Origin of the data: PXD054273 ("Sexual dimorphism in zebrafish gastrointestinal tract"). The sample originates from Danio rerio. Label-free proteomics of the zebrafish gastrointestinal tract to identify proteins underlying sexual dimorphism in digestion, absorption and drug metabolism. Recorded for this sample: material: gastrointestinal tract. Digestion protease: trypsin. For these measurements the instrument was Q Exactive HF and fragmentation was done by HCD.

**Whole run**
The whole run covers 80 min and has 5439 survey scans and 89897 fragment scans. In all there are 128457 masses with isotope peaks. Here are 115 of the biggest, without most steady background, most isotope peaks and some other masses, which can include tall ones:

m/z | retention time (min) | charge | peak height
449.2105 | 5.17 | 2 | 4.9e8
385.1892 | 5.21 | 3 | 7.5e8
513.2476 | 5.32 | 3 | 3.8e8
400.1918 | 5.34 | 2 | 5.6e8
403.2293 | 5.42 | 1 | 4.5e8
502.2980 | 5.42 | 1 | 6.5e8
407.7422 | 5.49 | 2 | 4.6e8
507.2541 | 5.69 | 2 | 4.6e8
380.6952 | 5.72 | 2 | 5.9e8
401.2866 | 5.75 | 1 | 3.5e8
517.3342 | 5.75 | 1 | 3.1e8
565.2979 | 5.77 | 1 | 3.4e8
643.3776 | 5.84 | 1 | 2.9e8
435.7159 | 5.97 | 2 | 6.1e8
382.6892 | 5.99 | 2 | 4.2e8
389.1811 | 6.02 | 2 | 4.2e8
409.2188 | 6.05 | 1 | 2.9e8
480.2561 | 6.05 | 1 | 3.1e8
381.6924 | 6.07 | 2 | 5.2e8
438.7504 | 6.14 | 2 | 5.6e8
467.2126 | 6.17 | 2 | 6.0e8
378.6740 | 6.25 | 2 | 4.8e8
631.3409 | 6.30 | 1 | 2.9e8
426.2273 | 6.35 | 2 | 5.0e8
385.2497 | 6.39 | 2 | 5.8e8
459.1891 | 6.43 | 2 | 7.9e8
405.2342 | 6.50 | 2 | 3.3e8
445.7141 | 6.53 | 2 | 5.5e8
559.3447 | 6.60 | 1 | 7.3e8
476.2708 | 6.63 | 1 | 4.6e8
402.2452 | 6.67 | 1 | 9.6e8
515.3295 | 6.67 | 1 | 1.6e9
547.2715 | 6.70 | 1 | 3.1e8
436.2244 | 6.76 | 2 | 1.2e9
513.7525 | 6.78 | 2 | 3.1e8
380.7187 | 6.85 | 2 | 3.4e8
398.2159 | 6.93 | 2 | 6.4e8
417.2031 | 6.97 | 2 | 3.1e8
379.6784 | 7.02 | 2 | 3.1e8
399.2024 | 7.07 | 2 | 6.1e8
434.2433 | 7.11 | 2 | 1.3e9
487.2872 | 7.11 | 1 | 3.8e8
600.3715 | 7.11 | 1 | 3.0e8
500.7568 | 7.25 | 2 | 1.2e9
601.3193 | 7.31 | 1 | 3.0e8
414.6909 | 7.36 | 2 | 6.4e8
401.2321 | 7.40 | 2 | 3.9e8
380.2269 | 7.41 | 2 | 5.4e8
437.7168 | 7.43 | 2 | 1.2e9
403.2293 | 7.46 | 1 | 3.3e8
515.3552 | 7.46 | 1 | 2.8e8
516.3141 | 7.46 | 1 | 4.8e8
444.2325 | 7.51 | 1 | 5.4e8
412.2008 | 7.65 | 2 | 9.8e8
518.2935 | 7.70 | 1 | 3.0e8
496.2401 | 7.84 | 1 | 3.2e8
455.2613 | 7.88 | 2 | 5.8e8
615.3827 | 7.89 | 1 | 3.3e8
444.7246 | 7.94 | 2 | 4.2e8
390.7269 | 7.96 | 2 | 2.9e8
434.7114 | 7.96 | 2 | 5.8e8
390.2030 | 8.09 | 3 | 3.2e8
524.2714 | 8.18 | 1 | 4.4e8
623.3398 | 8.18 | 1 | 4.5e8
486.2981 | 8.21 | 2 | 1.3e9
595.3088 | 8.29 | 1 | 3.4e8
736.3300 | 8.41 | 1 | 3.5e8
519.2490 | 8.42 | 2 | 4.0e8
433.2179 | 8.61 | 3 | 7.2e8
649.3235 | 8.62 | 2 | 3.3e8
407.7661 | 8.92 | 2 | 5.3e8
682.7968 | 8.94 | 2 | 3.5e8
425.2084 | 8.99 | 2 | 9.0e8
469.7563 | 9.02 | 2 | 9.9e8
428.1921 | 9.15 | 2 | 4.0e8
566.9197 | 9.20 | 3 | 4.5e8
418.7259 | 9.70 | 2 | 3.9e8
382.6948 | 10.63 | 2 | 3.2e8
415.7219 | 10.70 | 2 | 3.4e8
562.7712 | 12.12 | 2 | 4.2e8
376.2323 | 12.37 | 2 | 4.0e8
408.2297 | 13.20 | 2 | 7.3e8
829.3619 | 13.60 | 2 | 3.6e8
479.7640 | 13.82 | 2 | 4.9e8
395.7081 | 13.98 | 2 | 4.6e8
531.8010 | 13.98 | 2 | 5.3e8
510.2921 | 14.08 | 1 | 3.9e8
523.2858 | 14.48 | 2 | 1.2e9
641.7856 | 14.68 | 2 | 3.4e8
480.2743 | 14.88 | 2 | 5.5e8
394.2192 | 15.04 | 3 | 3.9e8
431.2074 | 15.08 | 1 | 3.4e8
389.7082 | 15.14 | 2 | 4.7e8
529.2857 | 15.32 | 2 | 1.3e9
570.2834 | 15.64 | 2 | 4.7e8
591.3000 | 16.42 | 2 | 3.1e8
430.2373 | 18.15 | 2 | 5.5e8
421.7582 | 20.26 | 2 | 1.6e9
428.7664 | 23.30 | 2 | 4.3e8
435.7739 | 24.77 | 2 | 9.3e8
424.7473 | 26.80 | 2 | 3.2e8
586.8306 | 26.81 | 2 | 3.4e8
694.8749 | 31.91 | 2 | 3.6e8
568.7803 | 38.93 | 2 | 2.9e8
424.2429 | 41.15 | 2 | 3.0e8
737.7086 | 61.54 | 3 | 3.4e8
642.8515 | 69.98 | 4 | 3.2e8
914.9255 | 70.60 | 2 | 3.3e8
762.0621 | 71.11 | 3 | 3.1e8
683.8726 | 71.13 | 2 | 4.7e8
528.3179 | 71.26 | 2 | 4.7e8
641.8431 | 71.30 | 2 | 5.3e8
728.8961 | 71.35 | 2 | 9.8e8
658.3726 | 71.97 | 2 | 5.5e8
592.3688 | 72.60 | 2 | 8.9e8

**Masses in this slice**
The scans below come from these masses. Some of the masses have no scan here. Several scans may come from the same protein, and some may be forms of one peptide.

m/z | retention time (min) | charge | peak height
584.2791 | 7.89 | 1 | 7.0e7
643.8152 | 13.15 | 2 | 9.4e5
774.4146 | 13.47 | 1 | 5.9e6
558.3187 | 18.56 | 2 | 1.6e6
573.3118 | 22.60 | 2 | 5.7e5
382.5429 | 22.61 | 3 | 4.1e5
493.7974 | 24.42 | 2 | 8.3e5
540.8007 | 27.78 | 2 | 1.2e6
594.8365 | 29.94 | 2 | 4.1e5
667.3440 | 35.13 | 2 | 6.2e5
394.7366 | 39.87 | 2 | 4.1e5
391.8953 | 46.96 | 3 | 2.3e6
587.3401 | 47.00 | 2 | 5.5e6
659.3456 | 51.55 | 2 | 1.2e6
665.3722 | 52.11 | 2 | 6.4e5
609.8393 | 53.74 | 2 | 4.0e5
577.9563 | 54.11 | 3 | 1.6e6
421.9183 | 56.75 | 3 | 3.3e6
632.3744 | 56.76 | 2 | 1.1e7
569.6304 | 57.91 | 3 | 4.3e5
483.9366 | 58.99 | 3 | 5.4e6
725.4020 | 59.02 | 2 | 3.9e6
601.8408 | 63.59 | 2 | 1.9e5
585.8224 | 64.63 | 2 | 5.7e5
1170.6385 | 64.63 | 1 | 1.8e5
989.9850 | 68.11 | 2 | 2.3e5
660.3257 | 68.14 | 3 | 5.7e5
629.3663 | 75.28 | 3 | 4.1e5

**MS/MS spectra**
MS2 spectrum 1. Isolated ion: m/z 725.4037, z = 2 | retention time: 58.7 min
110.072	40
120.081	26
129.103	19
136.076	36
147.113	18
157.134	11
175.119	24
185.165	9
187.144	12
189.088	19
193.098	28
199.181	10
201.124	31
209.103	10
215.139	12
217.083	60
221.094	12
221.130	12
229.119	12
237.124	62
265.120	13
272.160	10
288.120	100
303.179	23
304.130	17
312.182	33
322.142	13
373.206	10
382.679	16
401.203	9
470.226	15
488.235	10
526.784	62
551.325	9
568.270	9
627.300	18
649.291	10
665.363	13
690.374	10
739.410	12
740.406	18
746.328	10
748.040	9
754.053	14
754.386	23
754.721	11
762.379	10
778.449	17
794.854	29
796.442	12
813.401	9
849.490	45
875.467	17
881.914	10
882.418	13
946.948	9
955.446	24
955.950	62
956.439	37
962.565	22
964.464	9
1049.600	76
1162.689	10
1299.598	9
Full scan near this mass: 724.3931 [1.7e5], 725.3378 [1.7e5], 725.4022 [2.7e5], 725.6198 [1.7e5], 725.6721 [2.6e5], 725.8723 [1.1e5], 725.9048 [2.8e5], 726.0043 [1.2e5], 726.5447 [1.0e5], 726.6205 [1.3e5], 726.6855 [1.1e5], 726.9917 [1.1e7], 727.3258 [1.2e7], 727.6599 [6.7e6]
Assignment: SEAISIALNEFKK
Match probability: 99%
Competing matches: n/a
From: Uncharacterized protein si:ch211-14a17.10 isoform X1 (si:ch211-14a17.10, A0AC58HQF3)
Assignments:
imm. F	120.081
y1-H2O	129.103
y1	147.113
a2	189.088
b2	217.083
int. AIS	272.160
b3	288.120
a4	373.206
b4	401.203
b5-H2O	470.226
b5	488.235
y4	551.325
y5	665.363
y6	778.449
y7	849.490
y8	962.565
y9	1049.600
y10	1162.689

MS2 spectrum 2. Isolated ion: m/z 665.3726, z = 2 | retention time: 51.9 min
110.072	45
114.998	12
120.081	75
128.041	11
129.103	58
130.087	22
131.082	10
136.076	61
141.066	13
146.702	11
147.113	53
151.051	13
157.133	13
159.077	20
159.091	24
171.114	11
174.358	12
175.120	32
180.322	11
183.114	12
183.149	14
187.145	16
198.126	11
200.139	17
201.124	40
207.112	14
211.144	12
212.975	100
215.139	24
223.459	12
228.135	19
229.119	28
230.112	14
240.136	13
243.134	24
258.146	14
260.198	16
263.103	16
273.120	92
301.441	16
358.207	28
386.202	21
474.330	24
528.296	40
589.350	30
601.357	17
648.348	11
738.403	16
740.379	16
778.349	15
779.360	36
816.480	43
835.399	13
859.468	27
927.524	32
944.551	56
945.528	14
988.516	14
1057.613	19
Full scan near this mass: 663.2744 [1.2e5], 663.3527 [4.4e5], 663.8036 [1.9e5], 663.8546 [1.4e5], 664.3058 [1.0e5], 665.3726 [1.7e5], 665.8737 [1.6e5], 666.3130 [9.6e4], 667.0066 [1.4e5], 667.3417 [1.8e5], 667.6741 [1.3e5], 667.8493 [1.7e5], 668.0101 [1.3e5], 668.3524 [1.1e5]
Assignment: TGNIQNIDTLIK
Match probability: 99%
Competing matches: n/a
From: Uncharacterized protein si:ch211-14a17.10 isoform X1 (si:ch211-14a17.10, A0AC58HQF3)
Assignments:
y1-H2O	129.103
y1-NH3	130.087
a2	131.082
b2-H2O	141.066
y1	147.113
b2	159.077
y2	260.198
b3	273.120
a4	358.207
b4	386.202
y4	474.330
y5	589.350
y7	816.480
y8-NH3	927.524
y8	944.551
y9	1057.613

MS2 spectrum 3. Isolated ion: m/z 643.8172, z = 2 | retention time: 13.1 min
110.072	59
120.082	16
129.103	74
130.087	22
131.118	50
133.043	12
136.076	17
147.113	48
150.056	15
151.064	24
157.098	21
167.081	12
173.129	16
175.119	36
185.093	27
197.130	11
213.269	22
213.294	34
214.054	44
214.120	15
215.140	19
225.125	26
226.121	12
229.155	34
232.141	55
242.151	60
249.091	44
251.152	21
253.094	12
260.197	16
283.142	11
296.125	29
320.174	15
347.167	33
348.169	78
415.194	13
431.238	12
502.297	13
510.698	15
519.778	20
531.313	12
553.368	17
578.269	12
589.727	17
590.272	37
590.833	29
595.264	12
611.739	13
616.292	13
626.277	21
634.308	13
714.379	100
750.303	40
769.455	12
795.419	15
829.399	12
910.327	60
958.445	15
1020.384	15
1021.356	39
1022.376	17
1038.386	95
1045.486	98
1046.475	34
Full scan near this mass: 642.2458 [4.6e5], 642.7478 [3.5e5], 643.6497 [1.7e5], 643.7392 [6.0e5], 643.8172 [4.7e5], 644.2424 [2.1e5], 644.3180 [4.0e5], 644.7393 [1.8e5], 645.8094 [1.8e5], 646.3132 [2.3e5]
Assignment: LQSEDPDNLQK
Match probability: 98%
Competing matches: n/a
From: Uncharacterized protein si:ch211-14a17.10 isoform X1 (si:ch211-14a17.10, A0AC58HQF3)
Assignments:
y1-H2O	129.103
y1-NH3	130.087
y1	147.113
b2-NH3	225.125
b2	242.151
y4	502.297
y10-H2O++	578.269
y6	714.379
y7	829.399
y8	958.445
y9	1045.486

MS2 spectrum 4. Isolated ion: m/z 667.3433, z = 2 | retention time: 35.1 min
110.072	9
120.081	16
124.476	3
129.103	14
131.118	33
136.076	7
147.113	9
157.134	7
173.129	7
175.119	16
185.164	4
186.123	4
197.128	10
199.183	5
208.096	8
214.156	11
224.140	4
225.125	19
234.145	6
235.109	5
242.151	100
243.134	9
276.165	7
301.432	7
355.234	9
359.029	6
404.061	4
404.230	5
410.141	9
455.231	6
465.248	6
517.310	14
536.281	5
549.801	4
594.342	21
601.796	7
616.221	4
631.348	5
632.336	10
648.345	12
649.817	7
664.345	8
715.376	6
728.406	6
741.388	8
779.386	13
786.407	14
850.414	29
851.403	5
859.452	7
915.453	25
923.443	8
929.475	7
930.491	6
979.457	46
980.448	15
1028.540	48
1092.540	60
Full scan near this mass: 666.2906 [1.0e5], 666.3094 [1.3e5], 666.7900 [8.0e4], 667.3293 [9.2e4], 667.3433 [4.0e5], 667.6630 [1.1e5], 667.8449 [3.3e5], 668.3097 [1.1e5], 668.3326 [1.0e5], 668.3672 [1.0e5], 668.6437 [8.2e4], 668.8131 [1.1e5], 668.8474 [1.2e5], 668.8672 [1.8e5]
Assignment: LQIEAM[Oxidation]DLQTR
Match probability: 99%
Competing matches: n/a
From: Uncharacterized protein si:ch211-14a17.10 isoform X1 (si:ch211-14a17.10, A0AC58HQF3)
Assignments:
y1	175.119
a2	214.156
b2-H2O	224.140
b2-NH3	225.125
b2	242.151
int. IE	243.134
y2	276.165
b3	355.234
y3	404.230
y4	517.310
y10-H2O++	601.796
y5	632.336
y6-CH4SO	715.376
y6	779.386
y7-CH4SO	786.407
y7	850.414
y8-CH4SO	915.453
y8	979.457
y9-CH4SO	1028.540
y9	1092.540

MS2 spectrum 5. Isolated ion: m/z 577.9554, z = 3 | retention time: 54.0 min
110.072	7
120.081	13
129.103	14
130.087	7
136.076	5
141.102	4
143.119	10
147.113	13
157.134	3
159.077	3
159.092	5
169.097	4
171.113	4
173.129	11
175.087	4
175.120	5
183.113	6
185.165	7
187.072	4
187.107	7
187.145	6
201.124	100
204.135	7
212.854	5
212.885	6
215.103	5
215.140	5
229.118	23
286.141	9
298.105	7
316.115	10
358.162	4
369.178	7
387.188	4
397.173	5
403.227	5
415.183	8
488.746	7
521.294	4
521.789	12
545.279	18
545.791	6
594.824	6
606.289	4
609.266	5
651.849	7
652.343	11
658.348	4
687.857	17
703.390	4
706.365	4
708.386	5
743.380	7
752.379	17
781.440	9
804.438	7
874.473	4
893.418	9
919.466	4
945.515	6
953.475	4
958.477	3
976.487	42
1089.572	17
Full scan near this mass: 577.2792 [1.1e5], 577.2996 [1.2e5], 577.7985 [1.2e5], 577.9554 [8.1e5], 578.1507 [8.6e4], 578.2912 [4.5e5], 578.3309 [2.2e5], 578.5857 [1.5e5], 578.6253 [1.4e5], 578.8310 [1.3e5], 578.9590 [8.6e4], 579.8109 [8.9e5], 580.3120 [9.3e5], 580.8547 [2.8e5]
Assignment: DLEADVIGDTSGHFKK
Match probability: 99%
Competing matches: n/a
From: Annexin (anxa6, A8KBY8)
Assignments:
imm. H	110.072
imm. F	120.081
y1-H2O	129.103
y1-NH3	130.087
int. IG-CO	143.119
y1	147.113
int. AD-CO	159.077
int. IG	171.113
int. AD	187.072
int. DV-CO	187.107
a2	201.124
int. DV	215.103
b2	229.118
int. ADV	286.141
int. EAD-H2O	298.105
int. EAD	316.115
b3	358.162
int. IGDT	387.188
int. EADV	415.183
y9++	488.746
y11++	594.824
y12++	652.343
y13++	687.857
y6	703.390
y14++	752.379
y7	804.438
y8	919.466
y9-H2O	958.477
y9	976.487
y10	1089.572

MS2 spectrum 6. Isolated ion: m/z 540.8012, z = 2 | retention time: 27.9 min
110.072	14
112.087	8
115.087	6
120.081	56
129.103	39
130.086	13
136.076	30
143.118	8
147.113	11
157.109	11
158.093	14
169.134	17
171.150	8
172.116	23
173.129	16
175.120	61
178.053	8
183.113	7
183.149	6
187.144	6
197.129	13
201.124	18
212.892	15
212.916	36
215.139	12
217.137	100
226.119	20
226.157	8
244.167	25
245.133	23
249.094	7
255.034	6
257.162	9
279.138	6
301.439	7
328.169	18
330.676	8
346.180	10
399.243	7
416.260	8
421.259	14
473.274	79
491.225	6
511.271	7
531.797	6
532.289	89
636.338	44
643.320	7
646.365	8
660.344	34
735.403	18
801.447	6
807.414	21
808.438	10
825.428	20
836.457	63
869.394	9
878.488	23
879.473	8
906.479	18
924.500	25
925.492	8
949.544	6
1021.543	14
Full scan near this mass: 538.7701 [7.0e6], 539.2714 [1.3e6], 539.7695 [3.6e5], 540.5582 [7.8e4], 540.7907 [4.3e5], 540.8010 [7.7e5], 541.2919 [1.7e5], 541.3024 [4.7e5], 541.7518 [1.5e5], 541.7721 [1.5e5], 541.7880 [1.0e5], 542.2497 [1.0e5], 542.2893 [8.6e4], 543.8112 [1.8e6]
Assignment: RVFQEFVR
Match probability: 98%
Competing matches: n/a
From: Annexin (anxa6, A8KBY8)
Assignments:
imm. R-NH3	112.087
imm. F	120.081
y1-H2O	157.109
y1-NH3	158.093
y1	175.120
y2-NH3	257.162
b5++	330.676
y3	421.259
prec-H2O++	531.797
prec-NH3++	532.289
b5-NH3	643.320
b5	660.344
b6	807.414
y6	825.428
a7	878.488
b7	906.479
y7	924.500

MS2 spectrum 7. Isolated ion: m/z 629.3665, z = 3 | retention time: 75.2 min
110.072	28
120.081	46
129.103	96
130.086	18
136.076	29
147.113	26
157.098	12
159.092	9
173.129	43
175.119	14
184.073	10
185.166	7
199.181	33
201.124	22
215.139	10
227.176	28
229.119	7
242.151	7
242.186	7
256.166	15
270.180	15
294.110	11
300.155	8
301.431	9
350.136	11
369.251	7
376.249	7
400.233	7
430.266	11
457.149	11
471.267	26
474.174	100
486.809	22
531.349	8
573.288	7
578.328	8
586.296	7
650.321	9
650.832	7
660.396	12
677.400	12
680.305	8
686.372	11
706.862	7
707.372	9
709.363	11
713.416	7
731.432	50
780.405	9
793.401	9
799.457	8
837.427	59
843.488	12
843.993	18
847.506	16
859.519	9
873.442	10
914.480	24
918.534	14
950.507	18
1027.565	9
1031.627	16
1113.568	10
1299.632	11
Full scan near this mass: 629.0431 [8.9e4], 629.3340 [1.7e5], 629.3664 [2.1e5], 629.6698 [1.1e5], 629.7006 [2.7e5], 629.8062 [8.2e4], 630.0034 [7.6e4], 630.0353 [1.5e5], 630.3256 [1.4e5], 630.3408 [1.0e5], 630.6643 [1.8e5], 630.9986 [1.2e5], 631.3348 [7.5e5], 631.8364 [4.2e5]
Assignment: SLDKEILDLKAELSALK
Match probability: 99%
Competing matches: n/a
From: Uncharacterized protein si:ch211-14a17.10 isoform X1 (si:ch211-14a17.10, A0AC58HQF3)
Assignments:
y1-H2O	129.103
y1-NH3	130.086
y1	147.113
a2	173.129
b2	201.124
y2-H2O	242.186
b7++	400.233
y8++	430.266
y9++	486.809
y5	531.349
b5	573.288
b10++	578.328
y6	660.396
b6	686.372
y7-H2O	713.416
y7	731.432
b7	799.457
y15++	843.488
y15++ iso1	843.993
y8	859.519
b8	914.480
b9	1027.565

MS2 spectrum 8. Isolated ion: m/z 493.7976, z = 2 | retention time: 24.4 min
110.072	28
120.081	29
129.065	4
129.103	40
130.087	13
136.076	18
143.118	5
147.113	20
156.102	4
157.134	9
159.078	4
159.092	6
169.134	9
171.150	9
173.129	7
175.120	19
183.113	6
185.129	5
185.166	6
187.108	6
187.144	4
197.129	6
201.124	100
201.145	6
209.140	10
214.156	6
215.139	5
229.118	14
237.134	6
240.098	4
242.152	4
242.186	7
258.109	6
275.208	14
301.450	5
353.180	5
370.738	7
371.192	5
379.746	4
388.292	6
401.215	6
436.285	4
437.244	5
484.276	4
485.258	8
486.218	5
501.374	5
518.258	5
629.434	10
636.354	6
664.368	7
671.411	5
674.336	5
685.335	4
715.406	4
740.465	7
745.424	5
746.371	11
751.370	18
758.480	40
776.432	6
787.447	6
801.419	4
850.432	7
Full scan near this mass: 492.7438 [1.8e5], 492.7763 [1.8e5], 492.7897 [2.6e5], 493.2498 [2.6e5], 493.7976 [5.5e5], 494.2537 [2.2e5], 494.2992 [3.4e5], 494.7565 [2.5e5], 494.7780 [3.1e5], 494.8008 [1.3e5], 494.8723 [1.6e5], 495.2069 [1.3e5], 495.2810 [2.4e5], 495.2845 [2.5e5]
Assignment: DIEQIIKK
Match probability: 99%
Competing matches: n/a
From: Annexin (anxa6, A8KBY8)
Assignments:
y1-H2O	129.103
y1-NH3	130.087
y1	147.113
a2	201.124
b2	229.118
y2	275.208
int. IEQ-H2O	353.180
y6-H2O++	370.738
int. IEQ	371.192
y6++	379.746
y3	388.292
y7++	436.285
int. IEQI	484.276
b4	486.218
y4	501.374
y5	629.434
y6-H2O	740.465
y6	758.480

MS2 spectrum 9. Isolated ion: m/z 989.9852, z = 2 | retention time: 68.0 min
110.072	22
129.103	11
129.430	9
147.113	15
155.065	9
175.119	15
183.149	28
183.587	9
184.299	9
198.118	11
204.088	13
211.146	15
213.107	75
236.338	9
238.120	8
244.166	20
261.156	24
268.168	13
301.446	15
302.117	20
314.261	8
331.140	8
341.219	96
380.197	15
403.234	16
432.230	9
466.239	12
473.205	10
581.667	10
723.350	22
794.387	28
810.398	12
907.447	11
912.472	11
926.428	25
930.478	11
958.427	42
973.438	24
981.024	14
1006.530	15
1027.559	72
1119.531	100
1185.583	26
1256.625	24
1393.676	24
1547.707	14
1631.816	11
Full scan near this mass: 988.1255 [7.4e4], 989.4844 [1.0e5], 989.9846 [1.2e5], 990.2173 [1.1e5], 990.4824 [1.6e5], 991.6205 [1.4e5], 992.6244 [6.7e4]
Assignment: TNEQIHALVAAYSDAYGR
Match probability: 90%
Competing matches: n/a
From: Annexin (anxa6, A8KBY8)
Assignments:
imm. H	110.072
y1	175.119
y4	466.239
b4	473.205
b6	723.350
b7	794.387
b8	907.447
y9	973.438
b9	1006.530
y11	1185.583
y12	1256.625
y13	1393.676

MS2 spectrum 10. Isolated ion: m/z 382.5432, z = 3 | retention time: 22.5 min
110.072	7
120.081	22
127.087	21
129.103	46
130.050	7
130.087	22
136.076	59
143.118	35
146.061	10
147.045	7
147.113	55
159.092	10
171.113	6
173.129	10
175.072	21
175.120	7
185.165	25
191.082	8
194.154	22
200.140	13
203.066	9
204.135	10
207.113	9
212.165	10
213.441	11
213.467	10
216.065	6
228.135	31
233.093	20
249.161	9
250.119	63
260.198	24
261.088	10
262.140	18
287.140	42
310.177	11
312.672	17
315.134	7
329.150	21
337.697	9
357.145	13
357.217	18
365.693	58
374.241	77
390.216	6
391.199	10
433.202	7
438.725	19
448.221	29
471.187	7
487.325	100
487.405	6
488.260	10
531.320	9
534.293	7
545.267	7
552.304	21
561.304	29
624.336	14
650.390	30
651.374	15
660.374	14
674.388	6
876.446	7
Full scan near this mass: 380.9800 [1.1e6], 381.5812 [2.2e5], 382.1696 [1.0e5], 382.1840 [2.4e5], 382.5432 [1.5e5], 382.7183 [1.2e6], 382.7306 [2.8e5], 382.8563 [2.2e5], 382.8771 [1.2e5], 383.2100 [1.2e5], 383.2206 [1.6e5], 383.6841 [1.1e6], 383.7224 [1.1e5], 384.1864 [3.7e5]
Assignment: GLVSDLKEER
Match probability: 99%
Competing matches: n/a
From: Uncharacterized protein si:ch211-14a17.10 isoform X1 (si:ch211-14a17.10, A0AC58HQF3)
Assignments:
a2	143.118
b2	171.113
y1	175.120
y2-NH3	287.140
y5++	337.697
b4	357.217
y3	433.202
y7++	438.725
y8++	488.260
y4	561.304
y5	674.388
y7	876.446

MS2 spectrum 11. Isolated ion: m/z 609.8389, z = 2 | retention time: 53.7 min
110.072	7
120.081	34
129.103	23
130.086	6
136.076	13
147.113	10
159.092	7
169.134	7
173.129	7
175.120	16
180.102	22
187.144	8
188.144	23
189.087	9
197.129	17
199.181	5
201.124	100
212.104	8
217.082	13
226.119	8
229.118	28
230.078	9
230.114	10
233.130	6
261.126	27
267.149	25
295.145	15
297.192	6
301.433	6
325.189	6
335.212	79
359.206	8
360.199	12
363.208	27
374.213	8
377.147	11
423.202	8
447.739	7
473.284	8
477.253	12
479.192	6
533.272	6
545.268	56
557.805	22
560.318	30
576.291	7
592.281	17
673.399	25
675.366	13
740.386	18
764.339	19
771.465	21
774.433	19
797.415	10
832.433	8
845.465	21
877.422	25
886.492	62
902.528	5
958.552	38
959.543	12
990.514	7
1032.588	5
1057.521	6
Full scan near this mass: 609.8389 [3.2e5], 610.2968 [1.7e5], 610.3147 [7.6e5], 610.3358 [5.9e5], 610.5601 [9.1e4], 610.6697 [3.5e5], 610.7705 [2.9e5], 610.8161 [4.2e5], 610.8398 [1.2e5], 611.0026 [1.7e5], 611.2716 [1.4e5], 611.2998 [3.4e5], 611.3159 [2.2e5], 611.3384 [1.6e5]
Assignment: LM[Oxidation]LAVVQC[Carbamidomethyl]IR
Match probability: 90%
Competing matches: n/a
From: Annexin (anxa6, A8KBY8)
Assignments:
y1	175.120
b2-CH4SO	197.129
a2	233.130
b2	261.126
b3	374.213
y4	576.291
y5	675.366
y6	774.433
y7	845.465
y8	958.552

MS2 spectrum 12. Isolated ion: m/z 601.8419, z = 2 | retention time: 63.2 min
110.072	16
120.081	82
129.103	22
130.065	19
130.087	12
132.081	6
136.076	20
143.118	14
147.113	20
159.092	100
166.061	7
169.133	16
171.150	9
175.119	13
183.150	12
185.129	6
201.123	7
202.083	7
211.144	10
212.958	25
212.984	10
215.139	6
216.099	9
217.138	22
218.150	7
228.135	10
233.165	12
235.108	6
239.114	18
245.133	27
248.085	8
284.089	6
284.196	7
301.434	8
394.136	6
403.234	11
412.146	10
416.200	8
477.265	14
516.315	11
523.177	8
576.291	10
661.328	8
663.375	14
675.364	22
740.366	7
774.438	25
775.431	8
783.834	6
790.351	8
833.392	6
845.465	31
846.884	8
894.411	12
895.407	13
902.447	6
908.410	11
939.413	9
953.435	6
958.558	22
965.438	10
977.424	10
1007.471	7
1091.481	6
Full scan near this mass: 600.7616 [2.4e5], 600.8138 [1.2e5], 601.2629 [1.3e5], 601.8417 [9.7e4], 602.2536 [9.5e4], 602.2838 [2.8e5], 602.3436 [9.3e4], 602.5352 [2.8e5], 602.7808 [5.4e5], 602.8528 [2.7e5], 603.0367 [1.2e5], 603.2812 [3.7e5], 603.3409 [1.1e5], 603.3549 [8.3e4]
Relative to scan 11, the neutral mass is about 15.99 Da lighter. Shared peaks include scan 11's y1, y4, y5, y6, y7 and y8. Moved by the same mass: that scan's b2 to 245.133.
Assignment: LMLAVVQC[Carbamidomethyl]IR
Match probability: 99%
Competing matches: n/a
From: Annexin (anxa6, A8KBY8)
Assignments:
y1	175.119
a2	217.138
b2	245.133
y4	576.291
y5	675.364
y6	774.438
y7	845.465
y8	958.558

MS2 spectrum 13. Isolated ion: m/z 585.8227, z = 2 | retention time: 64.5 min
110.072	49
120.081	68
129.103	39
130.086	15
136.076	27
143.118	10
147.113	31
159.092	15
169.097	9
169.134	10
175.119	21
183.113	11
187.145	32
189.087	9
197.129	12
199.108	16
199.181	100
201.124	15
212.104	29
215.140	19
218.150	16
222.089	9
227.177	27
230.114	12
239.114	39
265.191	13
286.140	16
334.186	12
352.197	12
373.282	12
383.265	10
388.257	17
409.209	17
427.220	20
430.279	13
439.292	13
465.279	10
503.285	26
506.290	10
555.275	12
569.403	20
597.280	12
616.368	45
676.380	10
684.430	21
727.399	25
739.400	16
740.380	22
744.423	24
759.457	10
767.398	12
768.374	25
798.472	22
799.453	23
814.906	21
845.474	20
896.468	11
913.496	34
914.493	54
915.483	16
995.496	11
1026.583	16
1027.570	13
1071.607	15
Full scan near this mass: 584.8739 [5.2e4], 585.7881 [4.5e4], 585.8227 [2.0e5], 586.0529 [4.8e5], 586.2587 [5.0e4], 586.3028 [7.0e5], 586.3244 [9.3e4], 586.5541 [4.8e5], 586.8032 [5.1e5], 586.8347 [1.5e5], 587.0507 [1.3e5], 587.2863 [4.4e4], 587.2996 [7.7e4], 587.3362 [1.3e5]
Assignment: [Gln->pyro-Glu]-QTLTQLDGLAK
Match probability: 99%
Competing matches: n/a
From: Uncharacterized protein si:ch211-14a17.10 isoform X1 (si:ch211-14a17.10, A0AC58HQF3)
Assignments:
y1-H2O	129.103
y1-NH3	130.086
y1	147.113
y2-NH3	201.124
y2	218.150
int. LDG	286.140
y4	388.257
b4-H2O	409.209
b4	427.220
y5	503.285
b5	555.275
y6	616.368
y7-NH3	727.399
y7	744.423
y8	845.474

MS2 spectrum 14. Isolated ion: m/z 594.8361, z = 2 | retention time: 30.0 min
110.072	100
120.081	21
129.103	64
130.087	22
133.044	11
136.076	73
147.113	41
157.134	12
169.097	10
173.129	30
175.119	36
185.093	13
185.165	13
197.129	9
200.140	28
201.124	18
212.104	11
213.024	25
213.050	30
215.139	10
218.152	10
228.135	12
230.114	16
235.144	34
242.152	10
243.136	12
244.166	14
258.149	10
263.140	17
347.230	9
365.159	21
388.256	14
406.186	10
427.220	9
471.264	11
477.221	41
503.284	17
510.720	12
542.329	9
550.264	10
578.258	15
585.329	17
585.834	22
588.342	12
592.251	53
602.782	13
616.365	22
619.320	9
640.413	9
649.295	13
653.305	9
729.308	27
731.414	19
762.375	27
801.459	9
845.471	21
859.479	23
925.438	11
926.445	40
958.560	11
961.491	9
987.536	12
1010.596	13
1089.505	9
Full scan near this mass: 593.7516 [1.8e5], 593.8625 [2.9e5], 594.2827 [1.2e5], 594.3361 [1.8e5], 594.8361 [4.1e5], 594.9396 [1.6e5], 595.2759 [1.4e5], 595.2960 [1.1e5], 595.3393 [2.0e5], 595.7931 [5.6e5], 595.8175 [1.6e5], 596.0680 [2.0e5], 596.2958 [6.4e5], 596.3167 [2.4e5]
Assignment: QTLTQLDGLAK picked at isotope +1
Match probability: 99%
Competing matches: n/a
From: Uncharacterized protein si:ch211-14a17.10 isoform X1 (si:ch211-14a17.10, A0AC58HQF3)
Assignments:
y1-H2O	129.103
y1-NH3	130.087
y1	147.113
y2-H2O	200.140
y2-NH3	201.124
b2-H2O	212.104
y2	218.152
b2	230.114
y5-H2O++	243.136
y4	388.256
b4-NH3	427.220
y9-NH3++	471.264
y5	503.284
prec-H2O++	585.329
prec-H2O++ iso1	585.834
y6	616.365
y8	845.471
y9	958.560

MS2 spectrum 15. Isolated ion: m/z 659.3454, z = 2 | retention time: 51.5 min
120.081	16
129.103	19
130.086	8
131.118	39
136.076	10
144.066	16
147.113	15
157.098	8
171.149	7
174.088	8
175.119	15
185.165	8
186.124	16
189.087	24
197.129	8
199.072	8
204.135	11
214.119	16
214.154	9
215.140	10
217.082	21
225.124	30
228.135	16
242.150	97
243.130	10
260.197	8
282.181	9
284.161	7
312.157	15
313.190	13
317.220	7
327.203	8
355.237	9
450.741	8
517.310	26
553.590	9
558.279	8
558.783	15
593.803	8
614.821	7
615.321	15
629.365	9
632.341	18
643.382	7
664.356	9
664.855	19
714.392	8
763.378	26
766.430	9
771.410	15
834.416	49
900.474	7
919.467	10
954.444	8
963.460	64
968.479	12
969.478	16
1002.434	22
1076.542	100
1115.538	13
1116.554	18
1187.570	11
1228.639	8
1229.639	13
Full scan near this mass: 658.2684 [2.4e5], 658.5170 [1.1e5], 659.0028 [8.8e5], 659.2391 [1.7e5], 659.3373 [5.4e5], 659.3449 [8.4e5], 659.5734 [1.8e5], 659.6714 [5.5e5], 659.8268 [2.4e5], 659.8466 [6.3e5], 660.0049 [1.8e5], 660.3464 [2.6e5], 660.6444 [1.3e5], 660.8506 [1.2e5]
Compared with scan 4, the neutral mass is about 16.00 Da lighter. The peaks in common include scan 4's b2, b3, y1, y4 and y5. Moved by the same mass: that scan's y6 to 763.378, y7 to 834.416, y8 to 963.460, y9 to 1076.542.
Assignment: LQIEAMDLQTR
Match probability: 99%
Competing matches: n/a
From: Uncharacterized protein si:ch211-14a17.10 isoform X1 (si:ch211-14a17.10, A0AC58HQF3)
Assignments:
y1	175.119
a2	214.154
b2-NH3	225.124
b2	242.150
b3	355.237
y4	517.310
y10-H2O++	593.803
y5	632.341
y6	763.378
y7	834.416
y8	963.460
y9	1076.542
y10-NH3	1187.570

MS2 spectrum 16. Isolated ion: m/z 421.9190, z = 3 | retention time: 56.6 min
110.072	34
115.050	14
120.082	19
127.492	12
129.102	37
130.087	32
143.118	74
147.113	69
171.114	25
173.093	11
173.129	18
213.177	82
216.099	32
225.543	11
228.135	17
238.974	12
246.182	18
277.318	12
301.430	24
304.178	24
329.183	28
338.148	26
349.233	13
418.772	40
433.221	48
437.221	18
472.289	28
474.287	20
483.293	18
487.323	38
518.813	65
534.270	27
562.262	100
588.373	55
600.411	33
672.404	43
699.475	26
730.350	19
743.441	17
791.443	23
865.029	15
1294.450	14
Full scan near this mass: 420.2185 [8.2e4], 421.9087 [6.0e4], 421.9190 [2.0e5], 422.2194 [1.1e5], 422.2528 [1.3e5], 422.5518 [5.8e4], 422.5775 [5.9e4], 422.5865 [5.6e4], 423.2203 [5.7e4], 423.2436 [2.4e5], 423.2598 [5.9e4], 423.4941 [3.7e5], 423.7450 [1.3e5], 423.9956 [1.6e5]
Assignment: GGIAEHVLQIVK
Match probability: 99%
Competing matches: n/a
From: Uncharacterized protein si:ch211-14a17.10 isoform X1 (si:ch211-14a17.10, A0AC58HQF3)
Assignments:
imm. H	110.072
b2	115.050
y1-H2O	129.102
y1-NH3	130.087
y1	147.113
b3	228.135
y2	246.182
int. AEH	338.148
y7++	418.772
y8-H2O++	474.287
y8++	483.293
y4	487.323
y9++	518.813
y5	600.411
y6	699.475

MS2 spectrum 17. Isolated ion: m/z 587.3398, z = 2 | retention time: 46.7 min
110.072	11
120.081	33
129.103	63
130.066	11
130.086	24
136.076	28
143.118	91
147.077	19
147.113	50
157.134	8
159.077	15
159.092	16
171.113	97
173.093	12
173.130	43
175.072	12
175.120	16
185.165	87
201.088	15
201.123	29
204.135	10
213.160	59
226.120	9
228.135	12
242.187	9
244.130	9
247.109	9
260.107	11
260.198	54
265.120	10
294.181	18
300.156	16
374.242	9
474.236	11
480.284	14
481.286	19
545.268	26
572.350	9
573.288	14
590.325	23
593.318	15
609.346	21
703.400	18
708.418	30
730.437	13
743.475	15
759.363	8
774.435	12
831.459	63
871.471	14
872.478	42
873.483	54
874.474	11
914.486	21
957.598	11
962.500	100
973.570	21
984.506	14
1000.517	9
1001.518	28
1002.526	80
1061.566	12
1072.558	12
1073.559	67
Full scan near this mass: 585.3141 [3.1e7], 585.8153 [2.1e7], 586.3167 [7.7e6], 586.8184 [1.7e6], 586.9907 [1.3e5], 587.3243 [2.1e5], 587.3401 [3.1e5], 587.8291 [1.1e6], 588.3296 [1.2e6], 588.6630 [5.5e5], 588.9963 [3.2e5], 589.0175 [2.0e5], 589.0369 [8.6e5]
Compared with scan 7, the neutral mass is about 712.41 Da lighter. The peaks in common include that scan's b2, b5, b8 and y1.
Assignment: SLDKEILDLK
Match probability: 99%
Competing matches: n/a
From: Uncharacterized protein si:ch211-14a17.10 isoform X1 (si:ch211-14a17.10, A0AC58HQF3)
Assignments:
y1-H2O	129.103
y1-NH3	130.086
y1	147.113
a2	173.130
b2	201.123
y2-H2O	242.187
y2	260.198
b5	573.288
y6	730.437
b8	914.486
Probable second peptide in the scan: IVMGAITDAVGK [z=2] - y2 204.135, b2 213.160, y4 374.242, y7 703.400, y8 774.435, y9 831.459, y10 962.500, y11 1061.566

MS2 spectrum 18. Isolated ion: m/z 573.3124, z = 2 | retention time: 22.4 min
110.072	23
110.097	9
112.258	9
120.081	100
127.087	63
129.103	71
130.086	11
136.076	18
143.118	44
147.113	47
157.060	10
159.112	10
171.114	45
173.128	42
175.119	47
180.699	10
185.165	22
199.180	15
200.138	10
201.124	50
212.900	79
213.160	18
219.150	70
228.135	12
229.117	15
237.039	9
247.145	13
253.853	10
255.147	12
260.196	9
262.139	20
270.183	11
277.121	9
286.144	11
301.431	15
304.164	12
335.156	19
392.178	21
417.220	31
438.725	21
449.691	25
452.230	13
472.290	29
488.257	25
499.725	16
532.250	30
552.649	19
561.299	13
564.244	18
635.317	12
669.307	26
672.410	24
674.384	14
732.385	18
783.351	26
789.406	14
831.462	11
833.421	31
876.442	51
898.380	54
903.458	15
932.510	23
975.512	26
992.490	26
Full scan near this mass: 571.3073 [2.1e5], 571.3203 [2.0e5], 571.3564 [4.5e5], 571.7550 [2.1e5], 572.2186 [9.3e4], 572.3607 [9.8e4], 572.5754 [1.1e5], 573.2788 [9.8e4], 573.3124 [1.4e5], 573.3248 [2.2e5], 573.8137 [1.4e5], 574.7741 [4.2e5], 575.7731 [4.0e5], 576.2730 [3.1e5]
Same neutral mass as scan 10, in a different charge state and at about the same time. The peaks in common include that scan's b2, y1, y4, y5, y7, y7++ and y8++.
Assignment: GLVSDLKEER
Match probability: 99%
Competing matches: n/a
From: Uncharacterized protein si:ch211-14a17.10 isoform X1 (si:ch211-14a17.10, A0AC58HQF3)
Assignments:
a2	143.118
b2	171.114
y1	175.119
b3	270.183
y2	304.164
y7++	438.725
y8++	488.257
y4	561.299
y5	674.384
y6	789.406
y7	876.442
y8	975.512

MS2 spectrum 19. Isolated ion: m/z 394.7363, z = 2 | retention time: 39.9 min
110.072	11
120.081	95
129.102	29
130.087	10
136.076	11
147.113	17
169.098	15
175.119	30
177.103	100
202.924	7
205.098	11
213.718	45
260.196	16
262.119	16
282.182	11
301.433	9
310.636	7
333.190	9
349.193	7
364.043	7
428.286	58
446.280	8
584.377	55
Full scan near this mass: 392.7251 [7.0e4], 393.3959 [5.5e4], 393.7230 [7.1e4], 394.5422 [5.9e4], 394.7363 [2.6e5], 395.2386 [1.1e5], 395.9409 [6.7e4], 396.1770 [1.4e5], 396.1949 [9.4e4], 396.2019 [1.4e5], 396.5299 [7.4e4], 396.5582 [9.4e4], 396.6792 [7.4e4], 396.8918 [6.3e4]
Assignment: GFGVPALK
Match probability: 98%
Competing matches: n/a
From: 4-hydroxy-2-oxoglutarate aldolase, mitochondrial (zgc:77082, Q6NY77)
Assignments:
imm. F	120.081
y1-H2O	129.102
y1-NH3	130.087
y1	147.113
int. PA	169.098
a2	177.103
b2	205.098
y2	260.196
b3	262.119
int. PAL	282.182
y4	428.286
y6	584.377

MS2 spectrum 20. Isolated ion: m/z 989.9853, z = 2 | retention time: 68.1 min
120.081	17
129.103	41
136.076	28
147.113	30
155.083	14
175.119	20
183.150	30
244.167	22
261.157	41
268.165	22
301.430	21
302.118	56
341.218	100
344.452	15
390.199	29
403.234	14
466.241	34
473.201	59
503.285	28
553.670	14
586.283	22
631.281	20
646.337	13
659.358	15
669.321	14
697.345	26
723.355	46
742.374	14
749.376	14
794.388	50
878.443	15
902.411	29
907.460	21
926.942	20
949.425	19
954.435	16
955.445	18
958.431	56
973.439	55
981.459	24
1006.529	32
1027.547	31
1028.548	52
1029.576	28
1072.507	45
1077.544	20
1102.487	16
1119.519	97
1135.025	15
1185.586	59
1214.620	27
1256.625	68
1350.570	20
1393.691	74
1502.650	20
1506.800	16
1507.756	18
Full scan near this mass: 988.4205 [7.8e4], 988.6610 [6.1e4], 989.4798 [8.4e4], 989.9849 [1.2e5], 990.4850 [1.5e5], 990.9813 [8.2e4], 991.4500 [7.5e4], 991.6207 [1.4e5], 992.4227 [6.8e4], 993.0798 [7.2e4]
The same precursor as scan 9 and at about the same time. Recurring here: scan 9's b8, b9, y1, y4, y9, y11, y12 and y13.
Assignment: TNEQIHALVAAYSDAYGR
Match probability: 99%
Competing matches: n/a
From: Annexin (anxa6, A8KBY8)
Assignments:
imm. Y	136.076
y1	175.119
y4	466.241
b4	473.201
b5	586.283
y13++	697.345
b6	723.355
b7	794.388
y8	902.411
b8	907.460
y9-H2O	955.445
y9	973.439
prec-NH3++	981.459
b9	1006.529
y10	1072.507
y11	1185.586
y12	1256.625
y13	1393.691

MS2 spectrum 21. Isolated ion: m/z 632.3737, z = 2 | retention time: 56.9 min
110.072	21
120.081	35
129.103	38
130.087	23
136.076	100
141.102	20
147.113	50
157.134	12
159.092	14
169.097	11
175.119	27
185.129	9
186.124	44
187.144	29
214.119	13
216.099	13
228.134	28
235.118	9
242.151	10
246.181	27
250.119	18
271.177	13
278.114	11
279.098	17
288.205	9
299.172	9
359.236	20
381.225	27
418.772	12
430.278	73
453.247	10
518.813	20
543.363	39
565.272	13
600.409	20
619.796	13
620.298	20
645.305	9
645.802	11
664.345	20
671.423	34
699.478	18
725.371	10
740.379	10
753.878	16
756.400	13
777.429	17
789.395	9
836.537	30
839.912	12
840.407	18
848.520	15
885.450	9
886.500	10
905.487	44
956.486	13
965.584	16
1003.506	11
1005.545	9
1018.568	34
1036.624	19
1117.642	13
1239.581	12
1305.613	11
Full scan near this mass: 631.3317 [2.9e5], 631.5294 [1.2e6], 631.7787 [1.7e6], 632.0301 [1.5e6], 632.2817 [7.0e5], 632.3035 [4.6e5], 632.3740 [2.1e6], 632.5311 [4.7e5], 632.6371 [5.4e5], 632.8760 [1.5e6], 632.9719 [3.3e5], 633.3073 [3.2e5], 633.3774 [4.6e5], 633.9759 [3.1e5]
The same neutral mass as scan 16, in a different charge state and at about the same time. The peaks in common include that scan's b3, y1, y2, y5, y6, y7++ and y9++.
Assignment: GGIAEHVLQIVK
Match probability: 99%
Competing matches: n/a
From: Uncharacterized protein si:ch211-14a17.10 isoform X1 (si:ch211-14a17.10, A0AC58HQF3)
Assignments:
imm. H	110.072
y1-H2O	129.103
y1-NH3	130.087
y1	147.113
b3	228.134
int. GIA	242.151
y2	246.181
a4	271.177
b4	299.172
y7++	418.772
b9++	453.247
y9++	518.813
b6	565.272
y5	600.409
b7	664.345
y6	699.478
b8	777.429
y7	836.537
b9	905.487
y8	965.584
b10	1018.568
y9	1036.624
b11	1117.642

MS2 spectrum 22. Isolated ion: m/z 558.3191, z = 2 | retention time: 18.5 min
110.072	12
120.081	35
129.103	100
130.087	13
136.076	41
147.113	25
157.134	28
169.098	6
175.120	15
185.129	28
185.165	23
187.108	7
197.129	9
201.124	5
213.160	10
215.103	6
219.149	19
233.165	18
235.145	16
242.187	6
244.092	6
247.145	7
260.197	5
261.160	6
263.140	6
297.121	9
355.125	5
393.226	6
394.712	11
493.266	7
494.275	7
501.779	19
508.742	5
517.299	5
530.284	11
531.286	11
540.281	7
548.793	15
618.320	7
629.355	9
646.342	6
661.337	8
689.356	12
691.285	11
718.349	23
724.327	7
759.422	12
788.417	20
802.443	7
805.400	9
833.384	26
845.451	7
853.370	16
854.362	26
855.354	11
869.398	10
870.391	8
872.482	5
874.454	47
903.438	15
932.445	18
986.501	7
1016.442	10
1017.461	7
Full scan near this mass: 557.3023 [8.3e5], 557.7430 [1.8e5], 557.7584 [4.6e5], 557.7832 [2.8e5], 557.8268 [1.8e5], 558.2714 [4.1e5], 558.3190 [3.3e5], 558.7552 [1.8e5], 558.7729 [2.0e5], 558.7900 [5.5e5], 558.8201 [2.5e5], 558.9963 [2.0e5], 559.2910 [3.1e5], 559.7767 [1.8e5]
Assignment: IKDLEEQLK
Match probability: 99%
Competing matches: n/a
From: Uncharacterized protein si:ch211-14a17.10 isoform X1 (si:ch211-14a17.10, A0AC58HQF3)
Assignments:
y1-H2O	129.103
y1-NH3	130.087
y1	147.113
b2	242.187
y2	260.197
y8-NH3++	493.266
y8++	501.779
y4	517.299
y5	646.342
y6	759.422
y7	874.454

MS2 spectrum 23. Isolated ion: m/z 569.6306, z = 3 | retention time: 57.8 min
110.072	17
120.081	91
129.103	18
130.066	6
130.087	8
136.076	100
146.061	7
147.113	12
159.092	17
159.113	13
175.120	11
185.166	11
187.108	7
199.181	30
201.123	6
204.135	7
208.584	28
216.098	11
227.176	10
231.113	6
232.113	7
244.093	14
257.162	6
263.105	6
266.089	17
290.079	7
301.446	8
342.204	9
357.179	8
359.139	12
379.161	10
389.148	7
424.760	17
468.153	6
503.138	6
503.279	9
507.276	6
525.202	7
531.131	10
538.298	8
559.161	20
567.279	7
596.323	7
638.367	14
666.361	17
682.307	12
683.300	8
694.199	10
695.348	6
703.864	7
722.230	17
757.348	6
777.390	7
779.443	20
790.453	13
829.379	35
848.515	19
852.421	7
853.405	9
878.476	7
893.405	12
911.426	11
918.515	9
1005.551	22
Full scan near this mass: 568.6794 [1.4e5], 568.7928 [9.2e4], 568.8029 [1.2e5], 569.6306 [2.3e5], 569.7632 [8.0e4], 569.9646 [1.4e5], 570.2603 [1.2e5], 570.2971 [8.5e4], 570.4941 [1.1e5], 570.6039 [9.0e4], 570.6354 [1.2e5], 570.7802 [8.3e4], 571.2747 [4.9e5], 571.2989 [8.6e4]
Assignment: SVTHLQLVFDEYQK
Match probability: 99%
Competing matches: n/a
From: Annexin (anxa6, A8KBY8)
Assignments:
imm. H	110.072
imm. F	120.081
y1-H2O	129.103
y1-NH3	130.087
imm. Y	136.076
y1	147.113
a2	159.113
b2	187.108
int. VT	201.123
y2-H2O	257.162
int. FD	263.105
b5	538.298
y4	567.279
a6	638.367
b6	666.361
y5	682.307
b7	779.443
y6	829.379

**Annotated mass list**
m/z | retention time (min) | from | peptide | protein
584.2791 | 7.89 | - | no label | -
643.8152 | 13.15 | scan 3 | LQSEDPDNLQK | si:ch211-14a17.10
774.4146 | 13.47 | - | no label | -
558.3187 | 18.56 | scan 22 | IKDLEEQLK | si:ch211-14a17.10
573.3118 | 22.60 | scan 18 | GLVSDLKEER | si:ch211-14a17.10
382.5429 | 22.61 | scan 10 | GLVSDLKEER | si:ch211-14a17.10
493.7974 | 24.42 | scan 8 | DIEQIIKK | anxa6
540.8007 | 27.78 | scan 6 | RVFQEFVR | anxa6
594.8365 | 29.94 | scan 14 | QTLTQLDGLAK picked at isotope +1 | si:ch211-14a17.10
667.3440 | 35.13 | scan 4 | LQIEAM[Oxidation]DLQTR | si:ch211-14a17.10
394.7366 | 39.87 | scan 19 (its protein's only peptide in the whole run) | GFGVPALK | zgc:77082 (rests on one peptide)
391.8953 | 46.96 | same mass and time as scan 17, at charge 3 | SLDKEILDLK | si:ch211-14a17.10
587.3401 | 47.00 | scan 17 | SLDKEILDLK | si:ch211-14a17.10
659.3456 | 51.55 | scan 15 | LQIEAMDLQTR | si:ch211-14a17.10
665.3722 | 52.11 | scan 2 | TGNIQNIDTLIK | si:ch211-14a17.10
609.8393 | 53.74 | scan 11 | LM[Oxidation]LAVVQC[Carbamidomethyl]IR | anxa6
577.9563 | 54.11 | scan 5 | DLEADVIGDTSGHFKK | anxa6
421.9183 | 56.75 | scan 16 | GGIAEHVLQIVK | si:ch211-14a17.10
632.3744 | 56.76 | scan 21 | GGIAEHVLQIVK | si:ch211-14a17.10
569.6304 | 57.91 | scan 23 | SVTHLQLVFDEYQK | anxa6
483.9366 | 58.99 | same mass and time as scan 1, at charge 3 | SEAISIALNEFKK | si:ch211-14a17.10
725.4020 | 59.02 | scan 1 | SEAISIALNEFKK | si:ch211-14a17.10
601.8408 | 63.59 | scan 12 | LMLAVVQC[Carbamidomethyl]IR | anxa6
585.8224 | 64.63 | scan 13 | [Gln->pyro-Glu]-QTLTQLDGLAK | si:ch211-14a17.10
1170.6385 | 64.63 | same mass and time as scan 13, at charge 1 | [Gln->pyro-Glu]-QTLTQLDGLAK | si:ch211-14a17.10
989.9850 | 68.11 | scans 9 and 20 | TNEQIHALVAAYSDAYGR | anxa6
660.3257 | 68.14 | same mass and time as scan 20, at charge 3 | TNEQIHALVAAYSDAYGR | anxa6
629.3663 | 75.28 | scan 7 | SLDKEILDLKAELSALK | si:ch211-14a17.10

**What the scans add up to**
- Scans 1, 2, 3, 4, 7, 10, 13, 14, 15, 16, 17, 18, 21 and 22: 10 peptides of Uncharacterized protein si:ch211-14a17.10 isoform X1 (si:ch211-14a17.10, A0AC58HQF3). These scans cover residues 174-186, 199-221, 244-253, 257-296, 478-488 and 600-608 of its 1344 residues.
- Scans 5, 6, 8, 9, 11, 12, 20 and 23: 6 peptides of Annexin (anxa6, A8KBY8). These scans cover residues 118-151, 202-215, 236-245, 550-557 and 562-569 of its 667 residues.